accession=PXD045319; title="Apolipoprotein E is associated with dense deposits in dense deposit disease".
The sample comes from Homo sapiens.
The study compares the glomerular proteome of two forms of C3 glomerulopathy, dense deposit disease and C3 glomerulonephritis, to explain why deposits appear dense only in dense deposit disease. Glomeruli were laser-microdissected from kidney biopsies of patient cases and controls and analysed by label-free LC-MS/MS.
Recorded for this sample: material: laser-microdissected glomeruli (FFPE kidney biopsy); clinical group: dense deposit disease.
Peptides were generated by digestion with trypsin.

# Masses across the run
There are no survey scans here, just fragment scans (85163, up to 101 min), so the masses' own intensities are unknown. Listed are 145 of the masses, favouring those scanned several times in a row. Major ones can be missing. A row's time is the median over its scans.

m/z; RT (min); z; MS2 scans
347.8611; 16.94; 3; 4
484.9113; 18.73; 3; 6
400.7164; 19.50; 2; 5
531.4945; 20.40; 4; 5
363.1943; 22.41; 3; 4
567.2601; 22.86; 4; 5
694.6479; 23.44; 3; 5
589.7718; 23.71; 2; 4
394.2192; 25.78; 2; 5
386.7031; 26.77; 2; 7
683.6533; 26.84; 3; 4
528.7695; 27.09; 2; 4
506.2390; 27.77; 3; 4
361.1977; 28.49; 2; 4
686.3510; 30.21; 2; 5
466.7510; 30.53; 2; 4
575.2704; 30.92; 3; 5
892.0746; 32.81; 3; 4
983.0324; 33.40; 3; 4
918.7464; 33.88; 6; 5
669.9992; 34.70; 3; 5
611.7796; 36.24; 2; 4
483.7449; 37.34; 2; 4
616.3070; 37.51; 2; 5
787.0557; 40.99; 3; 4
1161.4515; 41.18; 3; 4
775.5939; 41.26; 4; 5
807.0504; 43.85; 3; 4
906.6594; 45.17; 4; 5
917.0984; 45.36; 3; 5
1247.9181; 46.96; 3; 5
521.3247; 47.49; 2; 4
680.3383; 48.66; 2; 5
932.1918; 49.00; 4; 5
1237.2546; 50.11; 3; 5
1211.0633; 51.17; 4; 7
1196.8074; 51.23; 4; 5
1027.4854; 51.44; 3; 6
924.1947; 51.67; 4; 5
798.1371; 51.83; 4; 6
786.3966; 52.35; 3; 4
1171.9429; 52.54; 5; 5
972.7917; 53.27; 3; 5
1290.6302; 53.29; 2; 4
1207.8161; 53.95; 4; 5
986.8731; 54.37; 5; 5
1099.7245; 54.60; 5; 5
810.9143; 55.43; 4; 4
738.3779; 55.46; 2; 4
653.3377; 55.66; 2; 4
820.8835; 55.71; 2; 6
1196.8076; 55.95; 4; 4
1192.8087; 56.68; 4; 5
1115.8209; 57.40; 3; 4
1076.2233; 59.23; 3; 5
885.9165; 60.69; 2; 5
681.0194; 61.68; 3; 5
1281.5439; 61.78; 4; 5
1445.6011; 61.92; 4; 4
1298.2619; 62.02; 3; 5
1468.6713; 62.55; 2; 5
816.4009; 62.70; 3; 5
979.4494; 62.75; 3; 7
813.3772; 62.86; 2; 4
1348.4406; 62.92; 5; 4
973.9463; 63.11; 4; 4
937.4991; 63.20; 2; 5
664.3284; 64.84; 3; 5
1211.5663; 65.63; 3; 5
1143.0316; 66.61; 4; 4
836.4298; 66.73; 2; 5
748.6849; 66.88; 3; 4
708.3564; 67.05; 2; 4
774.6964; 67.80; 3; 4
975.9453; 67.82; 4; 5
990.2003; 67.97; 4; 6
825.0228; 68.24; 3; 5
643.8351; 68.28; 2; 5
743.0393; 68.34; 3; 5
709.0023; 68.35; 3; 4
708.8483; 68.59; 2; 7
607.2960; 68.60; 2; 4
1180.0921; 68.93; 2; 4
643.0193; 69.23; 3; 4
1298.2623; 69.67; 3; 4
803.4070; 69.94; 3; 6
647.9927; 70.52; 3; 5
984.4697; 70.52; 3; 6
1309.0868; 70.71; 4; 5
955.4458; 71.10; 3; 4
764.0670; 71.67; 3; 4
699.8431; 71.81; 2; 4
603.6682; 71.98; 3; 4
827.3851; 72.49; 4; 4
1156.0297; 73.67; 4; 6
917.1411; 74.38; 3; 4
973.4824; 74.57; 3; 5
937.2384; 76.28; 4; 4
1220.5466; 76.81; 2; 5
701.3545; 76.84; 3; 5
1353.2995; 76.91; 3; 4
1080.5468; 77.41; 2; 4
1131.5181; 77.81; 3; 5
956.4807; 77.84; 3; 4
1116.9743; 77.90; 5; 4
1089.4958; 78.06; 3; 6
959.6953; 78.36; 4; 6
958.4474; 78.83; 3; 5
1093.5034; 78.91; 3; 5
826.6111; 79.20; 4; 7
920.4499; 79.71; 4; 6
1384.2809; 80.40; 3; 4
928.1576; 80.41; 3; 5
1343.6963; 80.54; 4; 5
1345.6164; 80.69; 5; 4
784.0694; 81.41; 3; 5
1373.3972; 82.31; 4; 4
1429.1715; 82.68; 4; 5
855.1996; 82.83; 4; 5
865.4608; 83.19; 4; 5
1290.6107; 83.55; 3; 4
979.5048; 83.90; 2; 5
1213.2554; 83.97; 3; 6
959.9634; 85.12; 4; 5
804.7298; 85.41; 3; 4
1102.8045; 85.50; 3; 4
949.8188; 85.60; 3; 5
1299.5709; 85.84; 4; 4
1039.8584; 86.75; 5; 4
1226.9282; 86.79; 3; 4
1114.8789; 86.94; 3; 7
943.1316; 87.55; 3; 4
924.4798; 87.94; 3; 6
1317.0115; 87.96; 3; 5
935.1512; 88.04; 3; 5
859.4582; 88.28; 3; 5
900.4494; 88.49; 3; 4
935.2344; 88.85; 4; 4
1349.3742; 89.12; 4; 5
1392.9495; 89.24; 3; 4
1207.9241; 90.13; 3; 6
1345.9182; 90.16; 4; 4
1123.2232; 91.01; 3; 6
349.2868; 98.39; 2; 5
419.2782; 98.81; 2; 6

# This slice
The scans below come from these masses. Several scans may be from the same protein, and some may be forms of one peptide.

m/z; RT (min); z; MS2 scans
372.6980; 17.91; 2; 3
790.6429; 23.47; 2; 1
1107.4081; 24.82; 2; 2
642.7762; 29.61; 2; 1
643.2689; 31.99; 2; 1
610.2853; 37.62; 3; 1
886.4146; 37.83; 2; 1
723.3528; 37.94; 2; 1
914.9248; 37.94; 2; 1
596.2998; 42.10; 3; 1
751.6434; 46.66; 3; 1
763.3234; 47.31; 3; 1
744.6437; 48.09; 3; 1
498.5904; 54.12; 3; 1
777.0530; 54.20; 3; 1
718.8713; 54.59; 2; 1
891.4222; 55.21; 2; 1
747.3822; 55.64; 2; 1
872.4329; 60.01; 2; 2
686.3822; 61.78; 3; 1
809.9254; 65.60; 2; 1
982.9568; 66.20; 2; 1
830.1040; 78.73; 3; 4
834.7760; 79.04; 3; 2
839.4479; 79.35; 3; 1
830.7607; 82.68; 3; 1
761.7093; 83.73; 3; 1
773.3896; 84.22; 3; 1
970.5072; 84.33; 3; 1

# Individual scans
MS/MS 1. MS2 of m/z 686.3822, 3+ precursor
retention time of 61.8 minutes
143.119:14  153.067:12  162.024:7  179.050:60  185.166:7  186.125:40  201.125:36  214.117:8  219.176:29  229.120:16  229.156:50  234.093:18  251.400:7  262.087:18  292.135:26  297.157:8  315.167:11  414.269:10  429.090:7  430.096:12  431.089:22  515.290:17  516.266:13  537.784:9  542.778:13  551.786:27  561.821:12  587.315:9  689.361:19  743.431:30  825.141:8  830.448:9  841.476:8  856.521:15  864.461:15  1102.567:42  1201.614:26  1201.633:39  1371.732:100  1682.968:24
What it could be:
1. C[+57.0215]TLAEK[+14.0157]LGGSAVISLEGKPL - unlikely
2. C[+57.0215]TLAE[+14.0157]KLGGSAVISLEGKPL - unlikely
Fragment assignments (top candidate): 229.156 -> y2, 234.093 -> a2, 262.087 -> b2, 297.157 -> int(EGK-18), 315.167 -> int(EGK), 414.269 -> y4, 516.266 -> b10^2, 542.778 -> b11-18^2, 551.786 -> b11^2, 743.431 -> y7, 830.448 -> b7, 856.521 -> y8, 1102.567 -> b11, 1201.633 -> b12, 1682.968 -> y17

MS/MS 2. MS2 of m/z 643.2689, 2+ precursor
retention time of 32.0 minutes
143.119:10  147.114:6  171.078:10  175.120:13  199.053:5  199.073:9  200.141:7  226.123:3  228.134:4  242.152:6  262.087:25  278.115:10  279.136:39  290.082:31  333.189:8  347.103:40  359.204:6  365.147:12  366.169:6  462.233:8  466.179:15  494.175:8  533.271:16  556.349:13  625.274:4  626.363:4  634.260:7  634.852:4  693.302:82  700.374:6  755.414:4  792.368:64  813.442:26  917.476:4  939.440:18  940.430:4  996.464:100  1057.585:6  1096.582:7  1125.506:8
What it could be:
1. C[+57.0215]EGFVC[+57.0215]AQ[+0.9840]TGR - confident
Fragment assignments: 175.120 -> y1, 262.087 -> a2, 290.082 -> b2, 333.189 -> y3, 347.103 -> b3, 462.233 -> y4, 466.179 -> a4, 494.175 -> b4, 533.271 -> y5, 693.302 -> y6, 792.368 -> y7, 939.440 -> y8, 996.464 -> y9, 1125.506 -> y10

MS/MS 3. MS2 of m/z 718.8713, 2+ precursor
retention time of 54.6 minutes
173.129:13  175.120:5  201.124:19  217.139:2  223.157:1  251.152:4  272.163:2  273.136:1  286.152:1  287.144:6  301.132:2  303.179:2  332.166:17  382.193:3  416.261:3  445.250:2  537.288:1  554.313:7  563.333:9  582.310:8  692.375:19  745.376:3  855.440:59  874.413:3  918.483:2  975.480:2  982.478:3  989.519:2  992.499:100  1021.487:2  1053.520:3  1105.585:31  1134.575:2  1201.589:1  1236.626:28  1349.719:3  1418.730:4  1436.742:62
What it could be:
1. SLMLHYEFLQR - confident
Fragment assignments: 173.129 -> a2, 175.120 -> y1, 201.124 -> b2, 223.157 -> int(LH-28), 251.152 -> int(LH), 273.136 -> int(HY-28), 286.152 -> y2-17, 301.132 -> int(HY), 303.179 -> y2, 332.166 -> b3, 382.193 -> int(MLH), 416.261 -> y3, 445.250 -> b4, 554.313 -> a5, 563.333 -> y4, 582.310 -> b5, 692.375 -> y5, 745.376 -> b6, 855.440 -> y6, 874.413 -> b7, 975.480 -> y7-17, 992.499 -> y7, 1021.487 -> b8, 1105.585 -> y8, 1134.575 -> b9, 1236.626 -> y9, 1349.719 -> y10, 1436.742 -> parent

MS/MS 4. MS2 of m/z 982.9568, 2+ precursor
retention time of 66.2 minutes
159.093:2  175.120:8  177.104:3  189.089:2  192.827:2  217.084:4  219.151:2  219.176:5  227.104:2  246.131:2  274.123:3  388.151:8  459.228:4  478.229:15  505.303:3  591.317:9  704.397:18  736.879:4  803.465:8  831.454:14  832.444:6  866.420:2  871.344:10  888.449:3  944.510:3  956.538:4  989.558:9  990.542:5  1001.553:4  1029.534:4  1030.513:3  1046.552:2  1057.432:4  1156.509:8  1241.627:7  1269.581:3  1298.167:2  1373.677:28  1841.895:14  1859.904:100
What it could be: none found

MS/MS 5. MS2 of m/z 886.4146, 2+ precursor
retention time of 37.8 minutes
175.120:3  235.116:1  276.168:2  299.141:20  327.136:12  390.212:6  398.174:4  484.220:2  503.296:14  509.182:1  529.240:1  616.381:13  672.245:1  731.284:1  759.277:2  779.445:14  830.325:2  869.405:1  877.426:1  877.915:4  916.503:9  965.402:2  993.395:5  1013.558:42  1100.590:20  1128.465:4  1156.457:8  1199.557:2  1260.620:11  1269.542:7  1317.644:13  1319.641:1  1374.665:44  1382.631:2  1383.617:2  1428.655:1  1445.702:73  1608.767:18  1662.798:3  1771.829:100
What it could be:
1. YYAGGC[+57.0215]SPHYILNTR - confident
Fragment assignments: 175.120 -> y1, 276.168 -> y2, 299.141 -> a2, 327.136 -> b2, 390.212 -> y3, 398.174 -> b3, 503.296 -> y4, 616.381 -> y5, 672.245 -> b6, 731.284 -> a7, 759.277 -> b7, 779.445 -> y6, 916.503 -> y7, 965.402 -> a9, 993.395 -> b9, 1013.558 -> y8, 1100.590 -> y9, 1128.465 -> a10, 1156.457 -> b10, 1260.620 -> y10, 1269.542 -> b11, 1317.644 -> y11, 1374.665 -> y12, 1382.631 -> b12, 1445.702 -> y13, 1608.767 -> y14, 1771.829 -> parent

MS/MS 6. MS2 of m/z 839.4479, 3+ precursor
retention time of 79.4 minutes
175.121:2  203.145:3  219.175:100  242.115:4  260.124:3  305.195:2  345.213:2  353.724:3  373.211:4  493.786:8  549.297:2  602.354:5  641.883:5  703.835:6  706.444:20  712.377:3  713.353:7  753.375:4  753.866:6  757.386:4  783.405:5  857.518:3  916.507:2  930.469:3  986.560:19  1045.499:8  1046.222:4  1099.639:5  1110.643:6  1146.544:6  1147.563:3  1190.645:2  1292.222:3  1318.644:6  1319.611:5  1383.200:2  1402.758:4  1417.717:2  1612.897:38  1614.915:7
What it could be:
1. VK[+14.0157]VE[+14.0157]PLYELVTATDFAYSSTVR - likely
Fragment assignments: 175.121 -> y1, 373.211 -> int(VTAT), 493.786 -> b8^2, 549.297 -> y5, 641.883 -> b11-17^2, 712.377 -> y6, 757.386 -> y14-17^2, 783.405 -> y7, 857.518 -> b7, 930.469 -> y8, 986.560 -> b8, 1045.499 -> y9, 1099.639 -> b9, 1146.544 -> y10, 1318.644 -> y12, 1417.717 -> y13

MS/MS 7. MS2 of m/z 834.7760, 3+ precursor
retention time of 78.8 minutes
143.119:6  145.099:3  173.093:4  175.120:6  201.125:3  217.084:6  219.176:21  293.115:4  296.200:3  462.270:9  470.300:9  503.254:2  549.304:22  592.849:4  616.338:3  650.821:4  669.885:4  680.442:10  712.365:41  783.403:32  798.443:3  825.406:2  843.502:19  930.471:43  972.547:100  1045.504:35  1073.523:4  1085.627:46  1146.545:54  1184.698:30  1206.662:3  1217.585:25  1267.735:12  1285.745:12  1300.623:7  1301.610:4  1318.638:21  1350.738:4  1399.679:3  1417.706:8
What it could be:
1. VK[+14.0157]VEPLYELVTATDFAYSSTVR - likely
2. VKVE[+14.0157]PLYELVTATDFAYSSTVR - unlikely
Fragment assignments (top candidate): 145.099 -> int(TA-28), 173.093 -> int(TA), 175.120 -> y1, 201.125 -> int(VT), 217.084 -> int(TD), 293.115 -> int(YE), 462.270 -> y4, 470.300 -> b4, 503.254 -> int(EPLY), 549.304 -> y5, 592.849 -> b10^2, 616.338 -> int(PLYEL), 650.821 -> y12-18^2, 669.885 -> b12-18^2, 680.442 -> b6, 712.365 -> y6, 783.403 -> y7, 843.502 -> b7, 930.471 -> y8, 972.547 -> b8, 1045.504 -> y9, 1085.627 -> b9, 1146.545 -> y10, 1184.698 -> b10, 1217.585 -> y11, 1267.735 -> b11-18, 1285.745 -> b11, 1300.623 -> y12-18, 1301.610 -> y12-17, 1318.638 -> y12, 1399.679 -> y13-18, 1417.706 -> y13

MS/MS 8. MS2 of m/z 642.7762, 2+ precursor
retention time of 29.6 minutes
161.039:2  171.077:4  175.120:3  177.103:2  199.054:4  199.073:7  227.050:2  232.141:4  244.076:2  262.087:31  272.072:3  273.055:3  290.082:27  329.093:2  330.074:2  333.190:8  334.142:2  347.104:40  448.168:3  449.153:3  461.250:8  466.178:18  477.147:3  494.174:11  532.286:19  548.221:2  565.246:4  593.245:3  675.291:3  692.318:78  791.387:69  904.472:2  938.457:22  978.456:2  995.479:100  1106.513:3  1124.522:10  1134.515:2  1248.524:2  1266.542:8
Compared with scan 2, the neutral mass is about 0.99 Da lighter. The peaks in common include that scan's b2, b3, b4, y1 and y3. Shifted by that mass: that scan's y4 to 461.250, y5 to 532.286, y6 to 692.318, y7 to 791.387, y8 to 938.457.
What it could be:
1. C[+57.0215]EGFVC[+57.0215]AQTGR - confident
Fragment assignments: 175.120 -> y1, 232.141 -> y2, 262.087 -> a2, 272.072 -> b2-18, 290.082 -> b2, 329.093 -> b3-18, 333.190 -> y3, 334.142 -> int(EGF), 347.104 -> b3, 461.250 -> y4, 466.178 -> a4, 494.174 -> b4, 532.286 -> y5, 565.246 -> a5, 593.245 -> b5, 675.291 -> y6-17, 692.318 -> y6, 791.387 -> y7, 938.457 -> y8, 978.456 -> y9-17, 995.479 -> y9, 1106.513 -> y10-18, 1124.522 -> y10

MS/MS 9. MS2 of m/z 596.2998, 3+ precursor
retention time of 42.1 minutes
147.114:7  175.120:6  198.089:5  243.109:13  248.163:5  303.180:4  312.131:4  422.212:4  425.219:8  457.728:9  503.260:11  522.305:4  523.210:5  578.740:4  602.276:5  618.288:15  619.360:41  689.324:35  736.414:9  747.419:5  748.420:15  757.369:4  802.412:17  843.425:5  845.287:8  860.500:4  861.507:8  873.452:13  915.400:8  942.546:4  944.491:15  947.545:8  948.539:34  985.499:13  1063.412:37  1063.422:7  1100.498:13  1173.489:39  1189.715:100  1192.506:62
What it could be:
1. KQC[+57.0215]ANLQAAIADAEQR - confident
Fragment assignments: 175.120 -> y1, 303.180 -> y2, 422.212 -> b7^2, 457.728 -> b8^2, 503.260 -> y4, 602.276 -> b5, 618.288 -> y5, 689.324 -> y6, 757.369 -> y14-17^2, 802.412 -> y7, 843.425 -> b7, 873.452 -> y8, 944.491 -> y9, 985.499 -> b9

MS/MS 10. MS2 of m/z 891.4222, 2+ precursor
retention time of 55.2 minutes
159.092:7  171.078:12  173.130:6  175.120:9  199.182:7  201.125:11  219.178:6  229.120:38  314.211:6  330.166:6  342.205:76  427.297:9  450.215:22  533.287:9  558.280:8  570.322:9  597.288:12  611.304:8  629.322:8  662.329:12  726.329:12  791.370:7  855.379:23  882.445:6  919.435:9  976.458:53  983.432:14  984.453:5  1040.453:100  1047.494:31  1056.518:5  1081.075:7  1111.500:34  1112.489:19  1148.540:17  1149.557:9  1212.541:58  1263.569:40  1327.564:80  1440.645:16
What it could be:
1. LDILDTAGQEEFGAM[+15.9949]R - confident
Fragment assignments: 175.120 -> y1, 201.125 -> a2, 229.120 -> b2, 314.211 -> a3, 330.166 -> int(LDT), 342.205 -> b3, 450.215 -> y4, 533.287 -> y5-64, 570.322 -> b5, 597.288 -> y5, 662.329 -> y6-64, 726.329 -> y6, 791.370 -> y7-64, 855.379 -> y7, 919.435 -> y8-64, 976.458 -> y9-64, 983.432 -> y8, 1040.453 -> y9, 1047.494 -> y10-64, 1056.518 -> b10, 1111.500 -> y10, 1148.540 -> y11-64, 1212.541 -> y11, 1263.569 -> y12-64, 1327.564 -> y12, 1440.645 -> y13

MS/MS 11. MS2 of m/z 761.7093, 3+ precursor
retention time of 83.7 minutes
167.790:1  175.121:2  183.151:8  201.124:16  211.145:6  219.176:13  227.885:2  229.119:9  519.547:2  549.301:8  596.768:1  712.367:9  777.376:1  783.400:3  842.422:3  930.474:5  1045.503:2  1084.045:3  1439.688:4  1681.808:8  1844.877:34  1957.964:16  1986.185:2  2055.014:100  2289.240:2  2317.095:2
What it could be:
1. VEPLYELVTATDFAYSSTVR and a sodium ion in place of a proton (+21.982 Da), position not fixed by the fragments - probable
Fragment assignments: 175.121 -> y1, 183.151 -> int(PL-28), 201.124 -> a2, 211.145 -> int(PL), 229.119 -> b2, 549.301 -> y5, 712.367 -> y6, 783.400 -> y7, 930.474 -> y8, 1439.688 -> y13, 1681.808 -> y15, 1844.877 -> y16, 1957.964 -> y17, 2055.014 -> y18

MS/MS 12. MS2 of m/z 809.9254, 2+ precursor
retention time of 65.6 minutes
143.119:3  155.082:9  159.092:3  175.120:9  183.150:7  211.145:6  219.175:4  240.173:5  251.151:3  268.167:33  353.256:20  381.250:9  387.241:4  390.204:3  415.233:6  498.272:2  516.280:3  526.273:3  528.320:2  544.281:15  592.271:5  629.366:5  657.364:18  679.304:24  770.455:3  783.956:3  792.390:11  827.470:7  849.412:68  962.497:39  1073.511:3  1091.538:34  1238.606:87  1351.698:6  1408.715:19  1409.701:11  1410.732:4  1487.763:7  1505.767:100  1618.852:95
What it could be:
1. IPGIFELGISSQSDR - confident
Fragment assignments: 155.082 -> int(PG), 175.120 -> y1, 183.150 -> a2, 211.145 -> b2, 240.173 -> a3, 268.167 -> b3, 353.256 -> a4, 381.250 -> b4, 390.204 -> int(IFE), 415.233 -> int(PGIF), 528.320 -> b5, 544.281 -> int(PGIFE), 592.271 -> y5, 629.366 -> a6, 657.364 -> b6, 679.304 -> y6, 770.455 -> b7, 792.390 -> y7, 827.470 -> b8, 849.412 -> y8, 962.497 -> y9, 1091.538 -> y10, 1238.606 -> y11, 1351.698 -> y12, 1408.715 -> y13, 1487.763 -> y14-18, 1505.767 -> y14, 1618.852 -> parent

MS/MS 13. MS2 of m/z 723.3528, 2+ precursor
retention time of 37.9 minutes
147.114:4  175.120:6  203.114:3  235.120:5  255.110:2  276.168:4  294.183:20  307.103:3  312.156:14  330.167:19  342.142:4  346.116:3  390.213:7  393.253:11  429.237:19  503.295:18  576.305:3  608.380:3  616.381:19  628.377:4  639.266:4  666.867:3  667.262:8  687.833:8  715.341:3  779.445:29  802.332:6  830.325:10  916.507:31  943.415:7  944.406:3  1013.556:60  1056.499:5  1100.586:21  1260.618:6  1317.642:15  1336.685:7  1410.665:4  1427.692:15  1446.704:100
Compared with scan 5, this peptide measures about 326.12 Da lighter. Recurring here: that scan's y4, y5, y6, y7, y8, y9, y10 and y11. Shifted by that mass: that scan's b6 to 346.116 (b4 here), b9 to 667.262 (b7 here), b10 to 830.325 (b8 here), b11 to 943.415 (b9 here), b12 to 1056.499 (b10 here).
What it could be:
1. AGGC[+57.0215]SPHYILNTR - confident
Fragment assignments: 175.120 -> y1, 235.120 -> int(PH), 276.168 -> y2, 346.116 -> b4, 390.213 -> y3, 503.295 -> y4, 616.381 -> y5, 639.266 -> a7, 667.262 -> b7, 687.833 -> y12^2, 779.445 -> y6, 802.332 -> a8, 830.325 -> b8, 916.507 -> y7, 943.415 -> b9, 1013.556 -> y8, 1056.499 -> b10, 1100.586 -> y9, 1260.618 -> y10, 1317.642 -> y11

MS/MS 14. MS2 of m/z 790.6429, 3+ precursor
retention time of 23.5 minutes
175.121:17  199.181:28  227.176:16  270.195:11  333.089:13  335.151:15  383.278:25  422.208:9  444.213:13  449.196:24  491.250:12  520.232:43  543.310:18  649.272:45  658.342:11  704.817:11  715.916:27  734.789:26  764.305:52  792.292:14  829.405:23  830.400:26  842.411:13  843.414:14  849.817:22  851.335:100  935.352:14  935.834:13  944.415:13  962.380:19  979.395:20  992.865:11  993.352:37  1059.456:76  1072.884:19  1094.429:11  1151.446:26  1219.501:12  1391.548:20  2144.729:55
What it could be:
1. RLLC[+57.0215]N[+0.9840]GDNDC[+57.0215]GDQSDEANC[+57.0215]R - probable
2. RLLC[+57.0215]NGDN[+0.9840]DC[+57.0215]GDQSDEANC[+57.0215]R - unlikely
Fragment assignments (top candidate): 175.121 -> y1, 199.181 -> int(LL-28), 227.176 -> int(LL), 270.195 -> b2, 333.089 -> int(C[+57.0215]N[+0.9840]G), 335.151 -> y2, 383.278 -> b3, 449.196 -> y3, 520.232 -> y4, 543.310 -> b4, 649.272 -> y5, 658.342 -> b5, 764.305 -> y6, 830.400 -> b7, 851.335 -> y7, 944.415 -> b8, 962.380 -> y8-17, 979.395 -> y8, 1059.456 -> b9, 1094.429 -> y9, 1151.446 -> y10, 1219.501 -> b10, 1391.548 -> b12

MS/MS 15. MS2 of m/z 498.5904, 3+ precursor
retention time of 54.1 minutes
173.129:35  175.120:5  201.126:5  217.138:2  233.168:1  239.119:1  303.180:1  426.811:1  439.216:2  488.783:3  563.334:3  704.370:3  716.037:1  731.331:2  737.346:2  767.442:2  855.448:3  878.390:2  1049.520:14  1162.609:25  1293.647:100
Against scan 3, this peptide measures about 57.02 Da heavier. Recurring here: that scan's b2, y1, y2, y4 and y6. Shifted by that mass: that scan's y7 to 1049.520, y8 to 1162.609, y9 to 1293.647.
What it could be:
1. SLMLH[+57.0215]YEFLQR - likely
Fragment assignments: 173.129 -> a2, 175.120 -> y1, 201.126 -> b2, 303.180 -> y2, 439.216 -> int(MLH[+57.0215]), 563.334 -> y4, 855.448 -> y6, 1049.520 -> y7, 1162.609 -> y8, 1293.647 -> y9

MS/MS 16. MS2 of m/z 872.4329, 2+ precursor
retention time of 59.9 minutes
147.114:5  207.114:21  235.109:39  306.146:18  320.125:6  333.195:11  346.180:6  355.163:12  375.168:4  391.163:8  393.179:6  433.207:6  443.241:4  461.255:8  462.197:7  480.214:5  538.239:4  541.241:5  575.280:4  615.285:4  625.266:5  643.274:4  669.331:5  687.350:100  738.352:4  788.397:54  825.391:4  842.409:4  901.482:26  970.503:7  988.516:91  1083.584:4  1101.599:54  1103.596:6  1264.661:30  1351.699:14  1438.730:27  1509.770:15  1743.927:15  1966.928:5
What it could be:
1. YAASSYLSLTPEQWK - confident
Fragment assignments: 147.114 -> y1, 207.114 -> a2, 235.109 -> b2, 306.146 -> b3, 333.195 -> y2, 355.163 -> int(PEQ), 375.168 -> b4-18, 393.179 -> b4, 443.241 -> y3-18, 461.255 -> y3, 462.197 -> b5-18, 480.214 -> b5, 541.241 -> int(PEQW), 615.285 -> a6, 625.266 -> b6-18, 643.274 -> b6, 687.350 -> y5, 738.352 -> b7-18, 788.397 -> y6, 901.482 -> y7, 970.503 -> y8-18, 988.516 -> y8, 1083.584 -> y9-18, 1101.599 -> y9, 1264.661 -> y10, 1351.699 -> y11, 1438.730 -> y12, 1509.770 -> y13

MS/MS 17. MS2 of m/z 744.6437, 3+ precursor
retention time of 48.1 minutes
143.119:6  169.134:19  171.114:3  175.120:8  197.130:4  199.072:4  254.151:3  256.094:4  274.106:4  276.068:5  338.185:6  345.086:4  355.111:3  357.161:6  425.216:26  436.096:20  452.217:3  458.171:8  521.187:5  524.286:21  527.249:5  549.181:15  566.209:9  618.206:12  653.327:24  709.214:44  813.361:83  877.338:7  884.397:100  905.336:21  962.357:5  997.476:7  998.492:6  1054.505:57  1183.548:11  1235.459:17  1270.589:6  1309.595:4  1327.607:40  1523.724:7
What it could be:
1. C[+57.0215]DC[+57.0215]IC[+57.0215]PVGSQ[+0.9840]GLAC[+57.0215]EVSYR - confident
Fragment assignments: 143.119 -> int(GL-28), 169.134 -> int(PV-28), 171.114 -> int(GL), 175.120 -> y1, 197.130 -> int(PV), 254.151 -> int(PVG), 256.094 -> int(GSQ[+0.9840]-18), 274.106 -> int(GSQ[+0.9840]), 276.068 -> b2, 338.185 -> y2, 357.161 -> int(C[+57.0215]PV), 425.216 -> y3, 436.096 -> b3, 521.187 -> a4, 524.286 -> y4, 527.249 -> int(PVGSQ[+0.9840]G), 549.181 -> b4, 653.327 -> y5, 709.214 -> b5, 813.361 -> y6, 877.338 -> a7, 884.397 -> y7, 905.336 -> b7, 962.357 -> b8, 997.476 -> y8, 1054.505 -> y9, 1183.548 -> y10, 1235.459 -> b11, 1270.589 -> y11, 1309.595 -> y12-18, 1327.607 -> y12, 1523.724 -> y14

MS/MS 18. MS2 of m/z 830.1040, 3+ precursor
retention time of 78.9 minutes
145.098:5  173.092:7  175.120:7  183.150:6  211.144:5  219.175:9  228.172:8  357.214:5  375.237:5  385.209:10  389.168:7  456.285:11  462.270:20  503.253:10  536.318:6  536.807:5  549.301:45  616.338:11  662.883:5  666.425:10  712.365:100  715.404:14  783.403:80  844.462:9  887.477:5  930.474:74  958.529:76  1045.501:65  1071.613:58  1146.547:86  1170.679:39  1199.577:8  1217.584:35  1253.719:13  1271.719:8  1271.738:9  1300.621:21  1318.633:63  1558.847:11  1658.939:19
Against scan 11, the neutral mass is about 205.18 Da heavier. Recurring here: scan 11's y1, y5, y6, y7 and y8.
What it could be:
1. VKVEPLYELVTATDFAYSSTVR - confident
Fragment assignments: 145.098 -> int(TA-28), 173.092 -> int(TA), 175.120 -> y1, 211.144 -> b2-17, 228.172 -> b2, 357.214 -> int(KVE), 375.237 -> y3, 389.168 -> int(TATD), 456.285 -> b4, 462.270 -> y4, 503.253 -> int(EPLY), 549.301 -> y5, 616.338 -> int(PLYEL), 662.883 -> b12-18^2, 666.425 -> b6, 712.365 -> y6, 715.404 -> int(PLYELV), 783.403 -> y7, 844.462 -> b15-18^2, 930.474 -> y8, 958.529 -> b8, 1045.501 -> y9, 1071.613 -> b9, 1146.547 -> y10, 1170.679 -> b10, 1199.577 -> y11-18, 1217.584 -> y11, 1253.719 -> b11-18, 1300.621 -> y12-18, 1318.633 -> y12, 1558.847 -> b14

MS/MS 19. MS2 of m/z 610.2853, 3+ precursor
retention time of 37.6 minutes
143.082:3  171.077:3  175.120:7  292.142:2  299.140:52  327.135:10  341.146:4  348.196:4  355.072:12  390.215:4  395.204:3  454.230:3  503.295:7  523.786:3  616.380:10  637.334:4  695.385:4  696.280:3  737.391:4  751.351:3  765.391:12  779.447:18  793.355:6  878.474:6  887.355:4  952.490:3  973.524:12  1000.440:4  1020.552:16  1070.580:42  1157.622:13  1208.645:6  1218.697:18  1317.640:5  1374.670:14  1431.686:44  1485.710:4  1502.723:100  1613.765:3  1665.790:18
Compared with scan 5, the neutral mass is about 57.02 Da heavier. The peaks in common include scan 5's b2, y1, y3, y4, y5 and y6. Shifted by that mass: that scan's y7 to 973.524, y8 to 1070.580, y9 to 1157.622, y10 to 1317.640, y11 to 1374.670.
What it could be:
1. YYAGGC[+57.0215]SPH[+57.0215]YILNTR - probable
Fragment assignments: 175.120 -> y1, 292.142 -> int(PH[+57.0215]), 299.140 -> a2, 327.135 -> b2, 390.215 -> y3, 503.295 -> y4, 616.380 -> y5, 779.447 -> y6, 973.524 -> y7, 1070.580 -> y8, 1157.622 -> y9, 1317.640 -> y10, 1374.670 -> y11, 1431.686 -> y12, 1485.710 -> y13-17, 1502.723 -> y13, 1665.790 -> y14

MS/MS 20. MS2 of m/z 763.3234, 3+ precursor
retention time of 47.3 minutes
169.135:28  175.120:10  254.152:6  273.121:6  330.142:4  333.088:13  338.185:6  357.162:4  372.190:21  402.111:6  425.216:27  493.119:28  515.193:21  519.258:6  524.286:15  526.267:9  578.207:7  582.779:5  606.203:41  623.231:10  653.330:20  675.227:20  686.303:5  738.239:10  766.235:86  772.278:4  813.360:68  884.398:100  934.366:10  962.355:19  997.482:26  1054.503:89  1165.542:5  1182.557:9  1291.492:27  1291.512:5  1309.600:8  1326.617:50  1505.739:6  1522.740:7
Compared with scan 17, this peptide measures about 56.04 Da heavier. The peaks in common include scan 17's y2, y3, y4, y5, y6, y7, y8 and y9. Shifted by that mass: scan 17's b11 to 1291.492, y11 to 1326.617 (y12 here).
What it could be:
1. [+57.0215]-C[+57.0215]DC[+57.0215]IC[+57.0215]PVGSQGLAC[+57.0215]EVSYR - likely
Fragment assignments: 175.120 -> y1, 254.152 -> int(PVG), 273.121 -> int(GSQ), 330.142 -> int(GSQG), 333.088 -> b2, 338.185 -> y2, 357.162 -> int(C[+57.0215]PV), 372.190 -> int(VGSQ), 425.216 -> y3, 493.119 -> b3, 524.286 -> y4, 526.267 -> int(PVGSQG), 578.207 -> a4, 582.779 -> y10-18^2, 606.203 -> b4, 653.330 -> y5, 738.239 -> a5, 766.235 -> b5, 813.360 -> y6, 884.398 -> y7, 934.366 -> a7, 962.355 -> b7, 997.482 -> y8, 1054.503 -> y9, 1165.542 -> y10-17, 1182.557 -> y10, 1291.492 -> b11, 1309.600 -> y12-17, 1326.617 -> y12, 1522.740 -> y14

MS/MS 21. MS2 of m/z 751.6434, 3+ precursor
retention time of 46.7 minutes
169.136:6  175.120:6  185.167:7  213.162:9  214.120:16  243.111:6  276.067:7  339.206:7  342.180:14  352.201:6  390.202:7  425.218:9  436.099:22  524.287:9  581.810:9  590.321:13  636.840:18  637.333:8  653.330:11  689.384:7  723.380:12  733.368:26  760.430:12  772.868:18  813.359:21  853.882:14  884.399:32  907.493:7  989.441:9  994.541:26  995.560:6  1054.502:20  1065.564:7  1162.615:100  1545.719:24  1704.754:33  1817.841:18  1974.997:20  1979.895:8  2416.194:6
What it could be: no confident match

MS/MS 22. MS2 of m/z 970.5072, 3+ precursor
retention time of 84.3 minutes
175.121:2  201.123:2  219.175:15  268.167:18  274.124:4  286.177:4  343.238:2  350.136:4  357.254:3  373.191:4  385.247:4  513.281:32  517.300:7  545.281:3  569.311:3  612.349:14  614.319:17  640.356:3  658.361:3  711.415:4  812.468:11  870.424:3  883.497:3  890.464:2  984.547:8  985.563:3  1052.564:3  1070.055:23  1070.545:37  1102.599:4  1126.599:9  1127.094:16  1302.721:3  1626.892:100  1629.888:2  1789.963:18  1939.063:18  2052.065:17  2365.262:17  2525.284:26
What it could be:
1. ATLVC[+57.0215]LISDFYPGAVTVAWK[+14.0157]ADSSPVK - unlikely
Fragment assignments: 201.123 -> int(IS), 268.167 -> b3-18, 274.124 -> int(C[+57.0215]L), 286.177 -> b3, 343.238 -> y3, 350.136 -> int(SDF), 357.254 -> a4, 373.191 -> int(LVC[+57.0215]), 385.247 -> b4, 517.300 -> y5, 545.281 -> b5, 614.319 -> y6-18, 640.356 -> b6-18, 658.361 -> b6, 1070.055 -> y20^2, 1102.599 -> y10, 1126.599 -> y21^2, 1127.094 -> y21^2 isotope, 1302.721 -> y12, 1626.892 -> y16, 1789.963 -> y17, 2052.065 -> y19, 2365.262 -> y22, 2525.284 -> y23

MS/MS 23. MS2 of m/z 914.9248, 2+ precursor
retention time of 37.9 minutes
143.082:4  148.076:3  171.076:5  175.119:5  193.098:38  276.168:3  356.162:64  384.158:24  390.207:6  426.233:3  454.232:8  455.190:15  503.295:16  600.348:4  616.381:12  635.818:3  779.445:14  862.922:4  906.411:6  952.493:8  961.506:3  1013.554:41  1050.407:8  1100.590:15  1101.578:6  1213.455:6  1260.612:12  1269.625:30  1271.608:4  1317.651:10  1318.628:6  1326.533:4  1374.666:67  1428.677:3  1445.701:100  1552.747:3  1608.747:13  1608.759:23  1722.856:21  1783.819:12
Same neutral mass as scan 19, in a different charge state and at about the same time. A modification may sit on another residue here, which would move the fragments between the two sites. Recurring here: scan 19's y1, y3, y4, y5 and y6.
What it could be:
1. [+57.0215]-YYAGGC[+57.0215]SPHYILNTR - probable
Fragment assignments: 175.119 -> y1, 193.098 -> a1, 276.168 -> y2, 356.162 -> a2, 384.158 -> b2, 390.207 -> y3, 455.190 -> b3, 503.295 -> y4, 616.381 -> y5, 779.445 -> y6, 906.411 -> parent-17^2, 1013.554 -> y8, 1050.407 -> b9, 1100.590 -> y9, 1213.455 -> b10, 1260.612 -> y10, 1317.651 -> y11, 1374.666 -> y12, 1428.677 -> y13-17, 1445.701 -> y13, 1608.759 -> y14

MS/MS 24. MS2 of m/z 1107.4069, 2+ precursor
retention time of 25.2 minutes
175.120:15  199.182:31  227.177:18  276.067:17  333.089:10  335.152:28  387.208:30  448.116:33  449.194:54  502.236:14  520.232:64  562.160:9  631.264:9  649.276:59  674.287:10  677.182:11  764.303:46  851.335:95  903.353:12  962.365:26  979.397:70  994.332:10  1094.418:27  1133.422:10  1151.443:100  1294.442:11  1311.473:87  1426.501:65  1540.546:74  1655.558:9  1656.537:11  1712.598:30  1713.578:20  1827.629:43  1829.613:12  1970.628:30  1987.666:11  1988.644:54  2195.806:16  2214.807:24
Relative to scan 14, the neutral mass is about 156.11 Da lighter. The peaks in common include scan 14's y3, y4, y5, y6, y7, y8, y9 and y10. Moved by the same mass: that scan's b3 to 227.177 (b2 here), b4 to 387.208 (b3 here), b5 to 502.236 (b4 here), b7 to 674.287 (b6 here), b9 to 903.353 (b8 here).
What it could be:
1. LLC[+57.0215]N[+0.9840]GDNDC[+57.0215]GDQSDEANC[+57.0215]R - confident
Fragment assignments: 175.120 -> y1, 199.182 -> a2, 227.177 -> b2, 276.067 -> int(C[+57.0215]N[+0.9840]), 333.089 -> int(C[+57.0215]N[+0.9840]G), 335.152 -> y2, 387.208 -> b3, 448.116 -> int(C[+57.0215]N[+0.9840]GD), 449.194 -> y3, 502.236 -> b4, 520.232 -> y4, 631.264 -> y5-18, 649.276 -> y5, 674.287 -> b6, 764.303 -> y6, 851.335 -> y7, 903.353 -> b8, 962.365 -> y8-17, 979.397 -> y8, 994.332 -> y17^2, 1094.418 -> y9, 1151.443 -> y10, 1294.442 -> y11-17, 1311.473 -> y11, 1426.501 -> y12, 1540.546 -> y13, 1712.598 -> y15, 1827.629 -> y16, 1970.628 -> y17-17, 1987.666 -> y17

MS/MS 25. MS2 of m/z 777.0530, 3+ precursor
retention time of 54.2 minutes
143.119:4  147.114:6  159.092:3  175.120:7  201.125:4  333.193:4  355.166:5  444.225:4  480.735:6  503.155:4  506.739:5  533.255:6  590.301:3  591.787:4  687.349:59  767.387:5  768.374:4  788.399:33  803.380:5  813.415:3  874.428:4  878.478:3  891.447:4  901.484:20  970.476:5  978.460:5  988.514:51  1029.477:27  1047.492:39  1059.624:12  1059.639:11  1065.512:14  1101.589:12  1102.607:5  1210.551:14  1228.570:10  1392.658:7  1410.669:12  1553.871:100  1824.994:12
Relative to scan 16, this peptide measures about 585.29 Da heavier. Shared peaks include scan 16's y1, y2, y5, y6, y7, y8 and y9. Moved by the same mass: that scan's b3 to 891.447 (b8 here), b4 to 978.460 (b9 here), b5 to 1065.512 (b10 here), b6 to 1228.570 (b11 here).
What it could be:
1. QSNNK[+14.0157]YAASSYLSLTPEQWK - likely
Fragment assignments: 147.114 -> y1, 159.092 -> immonium W, 201.125 -> int(LS), 333.193 -> y2, 355.166 -> int(PEQ), 444.225 -> y3-17, 480.735 -> b9-18^2, 533.255 -> b10^2, 590.301 -> y4, 687.349 -> y5, 788.399 -> y6, 803.380 -> b7-17, 891.447 -> b8, 901.484 -> y7, 978.460 -> b9, 988.514 -> y8, 1047.492 -> b10-18, 1065.512 -> b10, 1101.589 -> y9, 1210.551 -> b11-18, 1228.570 -> b11, 1410.669 -> b13-18

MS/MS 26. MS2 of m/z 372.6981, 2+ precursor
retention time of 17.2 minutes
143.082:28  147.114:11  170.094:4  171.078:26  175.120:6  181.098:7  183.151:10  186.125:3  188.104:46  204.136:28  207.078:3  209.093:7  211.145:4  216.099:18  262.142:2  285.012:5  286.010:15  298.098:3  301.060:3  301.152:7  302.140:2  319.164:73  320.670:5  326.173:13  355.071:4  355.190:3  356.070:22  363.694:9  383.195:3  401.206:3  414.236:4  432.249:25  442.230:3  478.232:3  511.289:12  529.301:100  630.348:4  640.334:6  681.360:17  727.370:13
What it could be:
1. NTPIDGK - confident
Fragment assignments: 147.114 -> y1, 183.151 -> int(PI-28), 186.125 -> y2-18, 188.104 -> a2, 204.136 -> y2, 211.145 -> int(PI), 216.099 -> b2, 301.152 -> y3-18, 302.140 -> y3-17, 319.164 -> y3, 326.173 -> int(PID), 363.694 -> parent-18^2, 383.195 -> int(PIDG), 414.236 -> y4-18, 432.249 -> y4, 511.289 -> y5-18, 529.301 -> y5, 630.348 -> y6

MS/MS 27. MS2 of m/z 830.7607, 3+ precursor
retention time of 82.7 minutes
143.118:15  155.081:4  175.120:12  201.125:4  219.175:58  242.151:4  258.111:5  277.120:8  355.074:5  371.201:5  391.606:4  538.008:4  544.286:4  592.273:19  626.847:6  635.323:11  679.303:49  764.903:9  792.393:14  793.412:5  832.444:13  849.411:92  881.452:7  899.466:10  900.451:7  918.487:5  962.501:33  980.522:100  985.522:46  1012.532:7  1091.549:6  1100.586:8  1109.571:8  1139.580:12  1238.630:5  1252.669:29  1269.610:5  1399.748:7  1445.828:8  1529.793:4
What it could be:
1. SGFSFGFK[+14.0157]IPGIFELGISSQSDR - unlikely
Fragment assignments: 155.081 -> int(PG), 175.120 -> y1, 201.125 -> int(IS), 277.120 -> int(FE), 592.273 -> y5, 626.847 -> b12^2, 679.303 -> y6, 764.903 -> b14^2, 792.393 -> y7, 849.411 -> y8, 962.501 -> y9, 985.522 -> b9, 1091.549 -> y10, 1139.580 -> b11, 1238.630 -> y11, 1252.669 -> b12, 1399.748 -> b13

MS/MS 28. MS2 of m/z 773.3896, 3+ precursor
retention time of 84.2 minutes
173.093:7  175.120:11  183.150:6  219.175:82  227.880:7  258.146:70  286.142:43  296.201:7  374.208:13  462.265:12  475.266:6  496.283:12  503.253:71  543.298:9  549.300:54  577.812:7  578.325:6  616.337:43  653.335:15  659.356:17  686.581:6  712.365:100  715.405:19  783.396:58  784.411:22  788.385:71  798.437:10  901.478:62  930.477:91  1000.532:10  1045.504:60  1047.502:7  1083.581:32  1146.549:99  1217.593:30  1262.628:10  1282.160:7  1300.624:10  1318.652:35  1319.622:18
Against scan 11, this peptide measures about 35.04 Da heavier. Shared peaks include scan 11's y1, y5, y6, y7 and y8.
What it could be:
1. [+57.0215]-VEPLYELVTATDFAYSSTVR - possible
2. VE[+57.0215]PLYELVTATDFAYSSTVR - unlikely
Fragment assignments (top candidate): 173.093 -> int(TA), 175.120 -> y1, 258.146 -> a2, 286.142 -> b2, 374.208 -> int(PLY), 462.265 -> y4, 496.283 -> b4, 503.253 -> int(EPLY), 549.300 -> y5, 616.337 -> int(PLYEL), 659.356 -> b5, 712.365 -> y6, 715.405 -> int(PLYELV), 783.396 -> y7, 788.385 -> b6, 901.478 -> b7, 930.477 -> y8, 1000.532 -> b8, 1045.504 -> y9, 1083.581 -> b9-18, 1146.549 -> y10, 1217.593 -> y11, 1300.624 -> y12-18, 1318.652 -> y12

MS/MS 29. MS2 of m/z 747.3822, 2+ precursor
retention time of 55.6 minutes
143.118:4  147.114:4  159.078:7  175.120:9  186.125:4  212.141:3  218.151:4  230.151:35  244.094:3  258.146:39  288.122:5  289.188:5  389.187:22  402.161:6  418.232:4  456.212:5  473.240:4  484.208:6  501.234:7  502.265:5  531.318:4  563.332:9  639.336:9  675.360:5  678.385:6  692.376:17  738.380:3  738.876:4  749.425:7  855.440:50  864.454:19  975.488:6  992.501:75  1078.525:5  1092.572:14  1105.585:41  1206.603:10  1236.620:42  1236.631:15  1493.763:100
Against scan 3, the neutral mass is about 57.02 Da heavier. Recurring here: that scan's y1, y4, y5, y6, y7, y8 and y9. Shifted by that mass: that scan's b2 to 258.146, b3 to 389.187, b5 to 639.336.
What it could be:
1. [+57.0215]-SLMLHYEFLQR - likely
Fragment assignments: 175.120 -> y1, 230.151 -> a2, 258.146 -> b2, 389.187 -> b3, 563.332 -> y4, 639.336 -> b5, 675.360 -> y10^2, 692.376 -> y5, 738.380 -> parent-18^2, 738.876 -> parent-17^2, 855.440 -> y6, 992.501 -> y7, 1105.585 -> y8, 1236.620 -> y9, 1493.763 -> parent

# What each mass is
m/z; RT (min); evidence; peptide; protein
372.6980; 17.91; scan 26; NTPIDGK; C8B
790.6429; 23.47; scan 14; RLLC[+57.0215]N[+0.9840]GDNDC[+57.0215]GDQSDEANC[+57.0215]R (site uncertain); C8B
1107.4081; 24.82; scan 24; LLC[+57.0215]N[+0.9840]GDNDC[+57.0215]GDQSDEANC[+57.0215]R; C8B
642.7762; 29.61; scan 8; C[+57.0215]EGFVC[+57.0215]AQTGR; C8B
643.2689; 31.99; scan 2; C[+57.0215]EGFVC[+57.0215]AQ[+0.9840]TGR; C8B
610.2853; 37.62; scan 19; YYAGGC[+57.0215]SPH[+57.0215]YILNTR; C8B
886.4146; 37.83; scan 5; YYAGGC[+57.0215]SPHYILNTR; C8B
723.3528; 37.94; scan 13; AGGC[+57.0215]SPHYILNTR; C8B
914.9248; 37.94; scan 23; [+57.0215]-YYAGGC[+57.0215]SPHYILNTR; C8B
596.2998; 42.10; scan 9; KQC[+57.0215]ANLQAAIADAEQR; KRT6B (or a close relative), a contaminant
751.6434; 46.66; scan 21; not assigned; -
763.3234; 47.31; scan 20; [+57.0215]-C[+57.0215]DC[+57.0215]IC[+57.0215]PVGSQGLAC[+57.0215]EVSYR (uncertain); C8B, if the peptide is right
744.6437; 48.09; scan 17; C[+57.0215]DC[+57.0215]IC[+57.0215]PVGSQ[+0.9840]GLAC[+57.0215]EVSYR; C8B
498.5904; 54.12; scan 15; SLMLH[+57.0215]YEFLQR (uncertain); C8B, if the peptide is right
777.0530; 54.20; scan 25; QSNNK[+14.0157]YAASSYLSLTPEQWK (uncertain); IGLC2 (or a close relative), if the peptide is right
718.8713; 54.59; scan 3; SLMLHYEFLQR; C8B
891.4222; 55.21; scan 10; LDILDTAGQEEFGAM[+15.9949]R; RRAS (or a close relative)
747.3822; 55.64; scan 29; [+57.0215]-SLMLHYEFLQR (uncertain); C8B, if the peptide is right
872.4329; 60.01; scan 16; YAASSYLSLTPEQWK; IGLC2 (or a close relative)
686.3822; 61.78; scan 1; C[+57.0215]TLAEK[+14.0157]LGGSAVISLEGKPL (only a guess); CFL1, if the peptide is right
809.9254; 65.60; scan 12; IPGIFELGISSQSDR; C8B
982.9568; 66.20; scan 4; not assigned; -
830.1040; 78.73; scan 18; VKVEPLYELVTATDFAYSSTVR; C8B
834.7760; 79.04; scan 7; VK[+14.0157]VEPLYELVTATDFAYSSTVR (site uncertain); C8B
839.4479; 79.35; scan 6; VK[+14.0157]VE[+14.0157]PLYELVTATDFAYSSTVR (uncertain); C8B, if the peptide is right
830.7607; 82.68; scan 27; SGFSFGFK[+14.0157]IPGIFELGISSQSDR (only a guess); C8B, if the peptide is right
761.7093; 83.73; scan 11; VEPLYELVTATDFAYSSTVR plus a sodium ion in place of a proton (+21.982 Da), site not determined; C8B
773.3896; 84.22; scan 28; [+57.0215]-VEPLYELVTATDFAYSSTVR (uncertain); C8B, if the peptide is right
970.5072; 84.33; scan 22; ATLVC[+57.0215]LISDFYPGAVTVAWK[+14.0157]ADSSPVK (only a guess); IGLC2 (or a close relative), if the peptide is right

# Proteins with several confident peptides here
- Scans 2, 3, 5, 7, 8, 11, 12, 13, 14, 17, 18, 19, 23, 24 and 26: 11 peptides of Complement component C8 beta chain (C8B, P07358). These scans cover residues 122-132, 137-156, 195-209, 260-274, 310-320, 465-486, 521-539 and 541-547 of its 591 residues. Scans 6, 15, 20, 27, 28 and 29 may belong here too.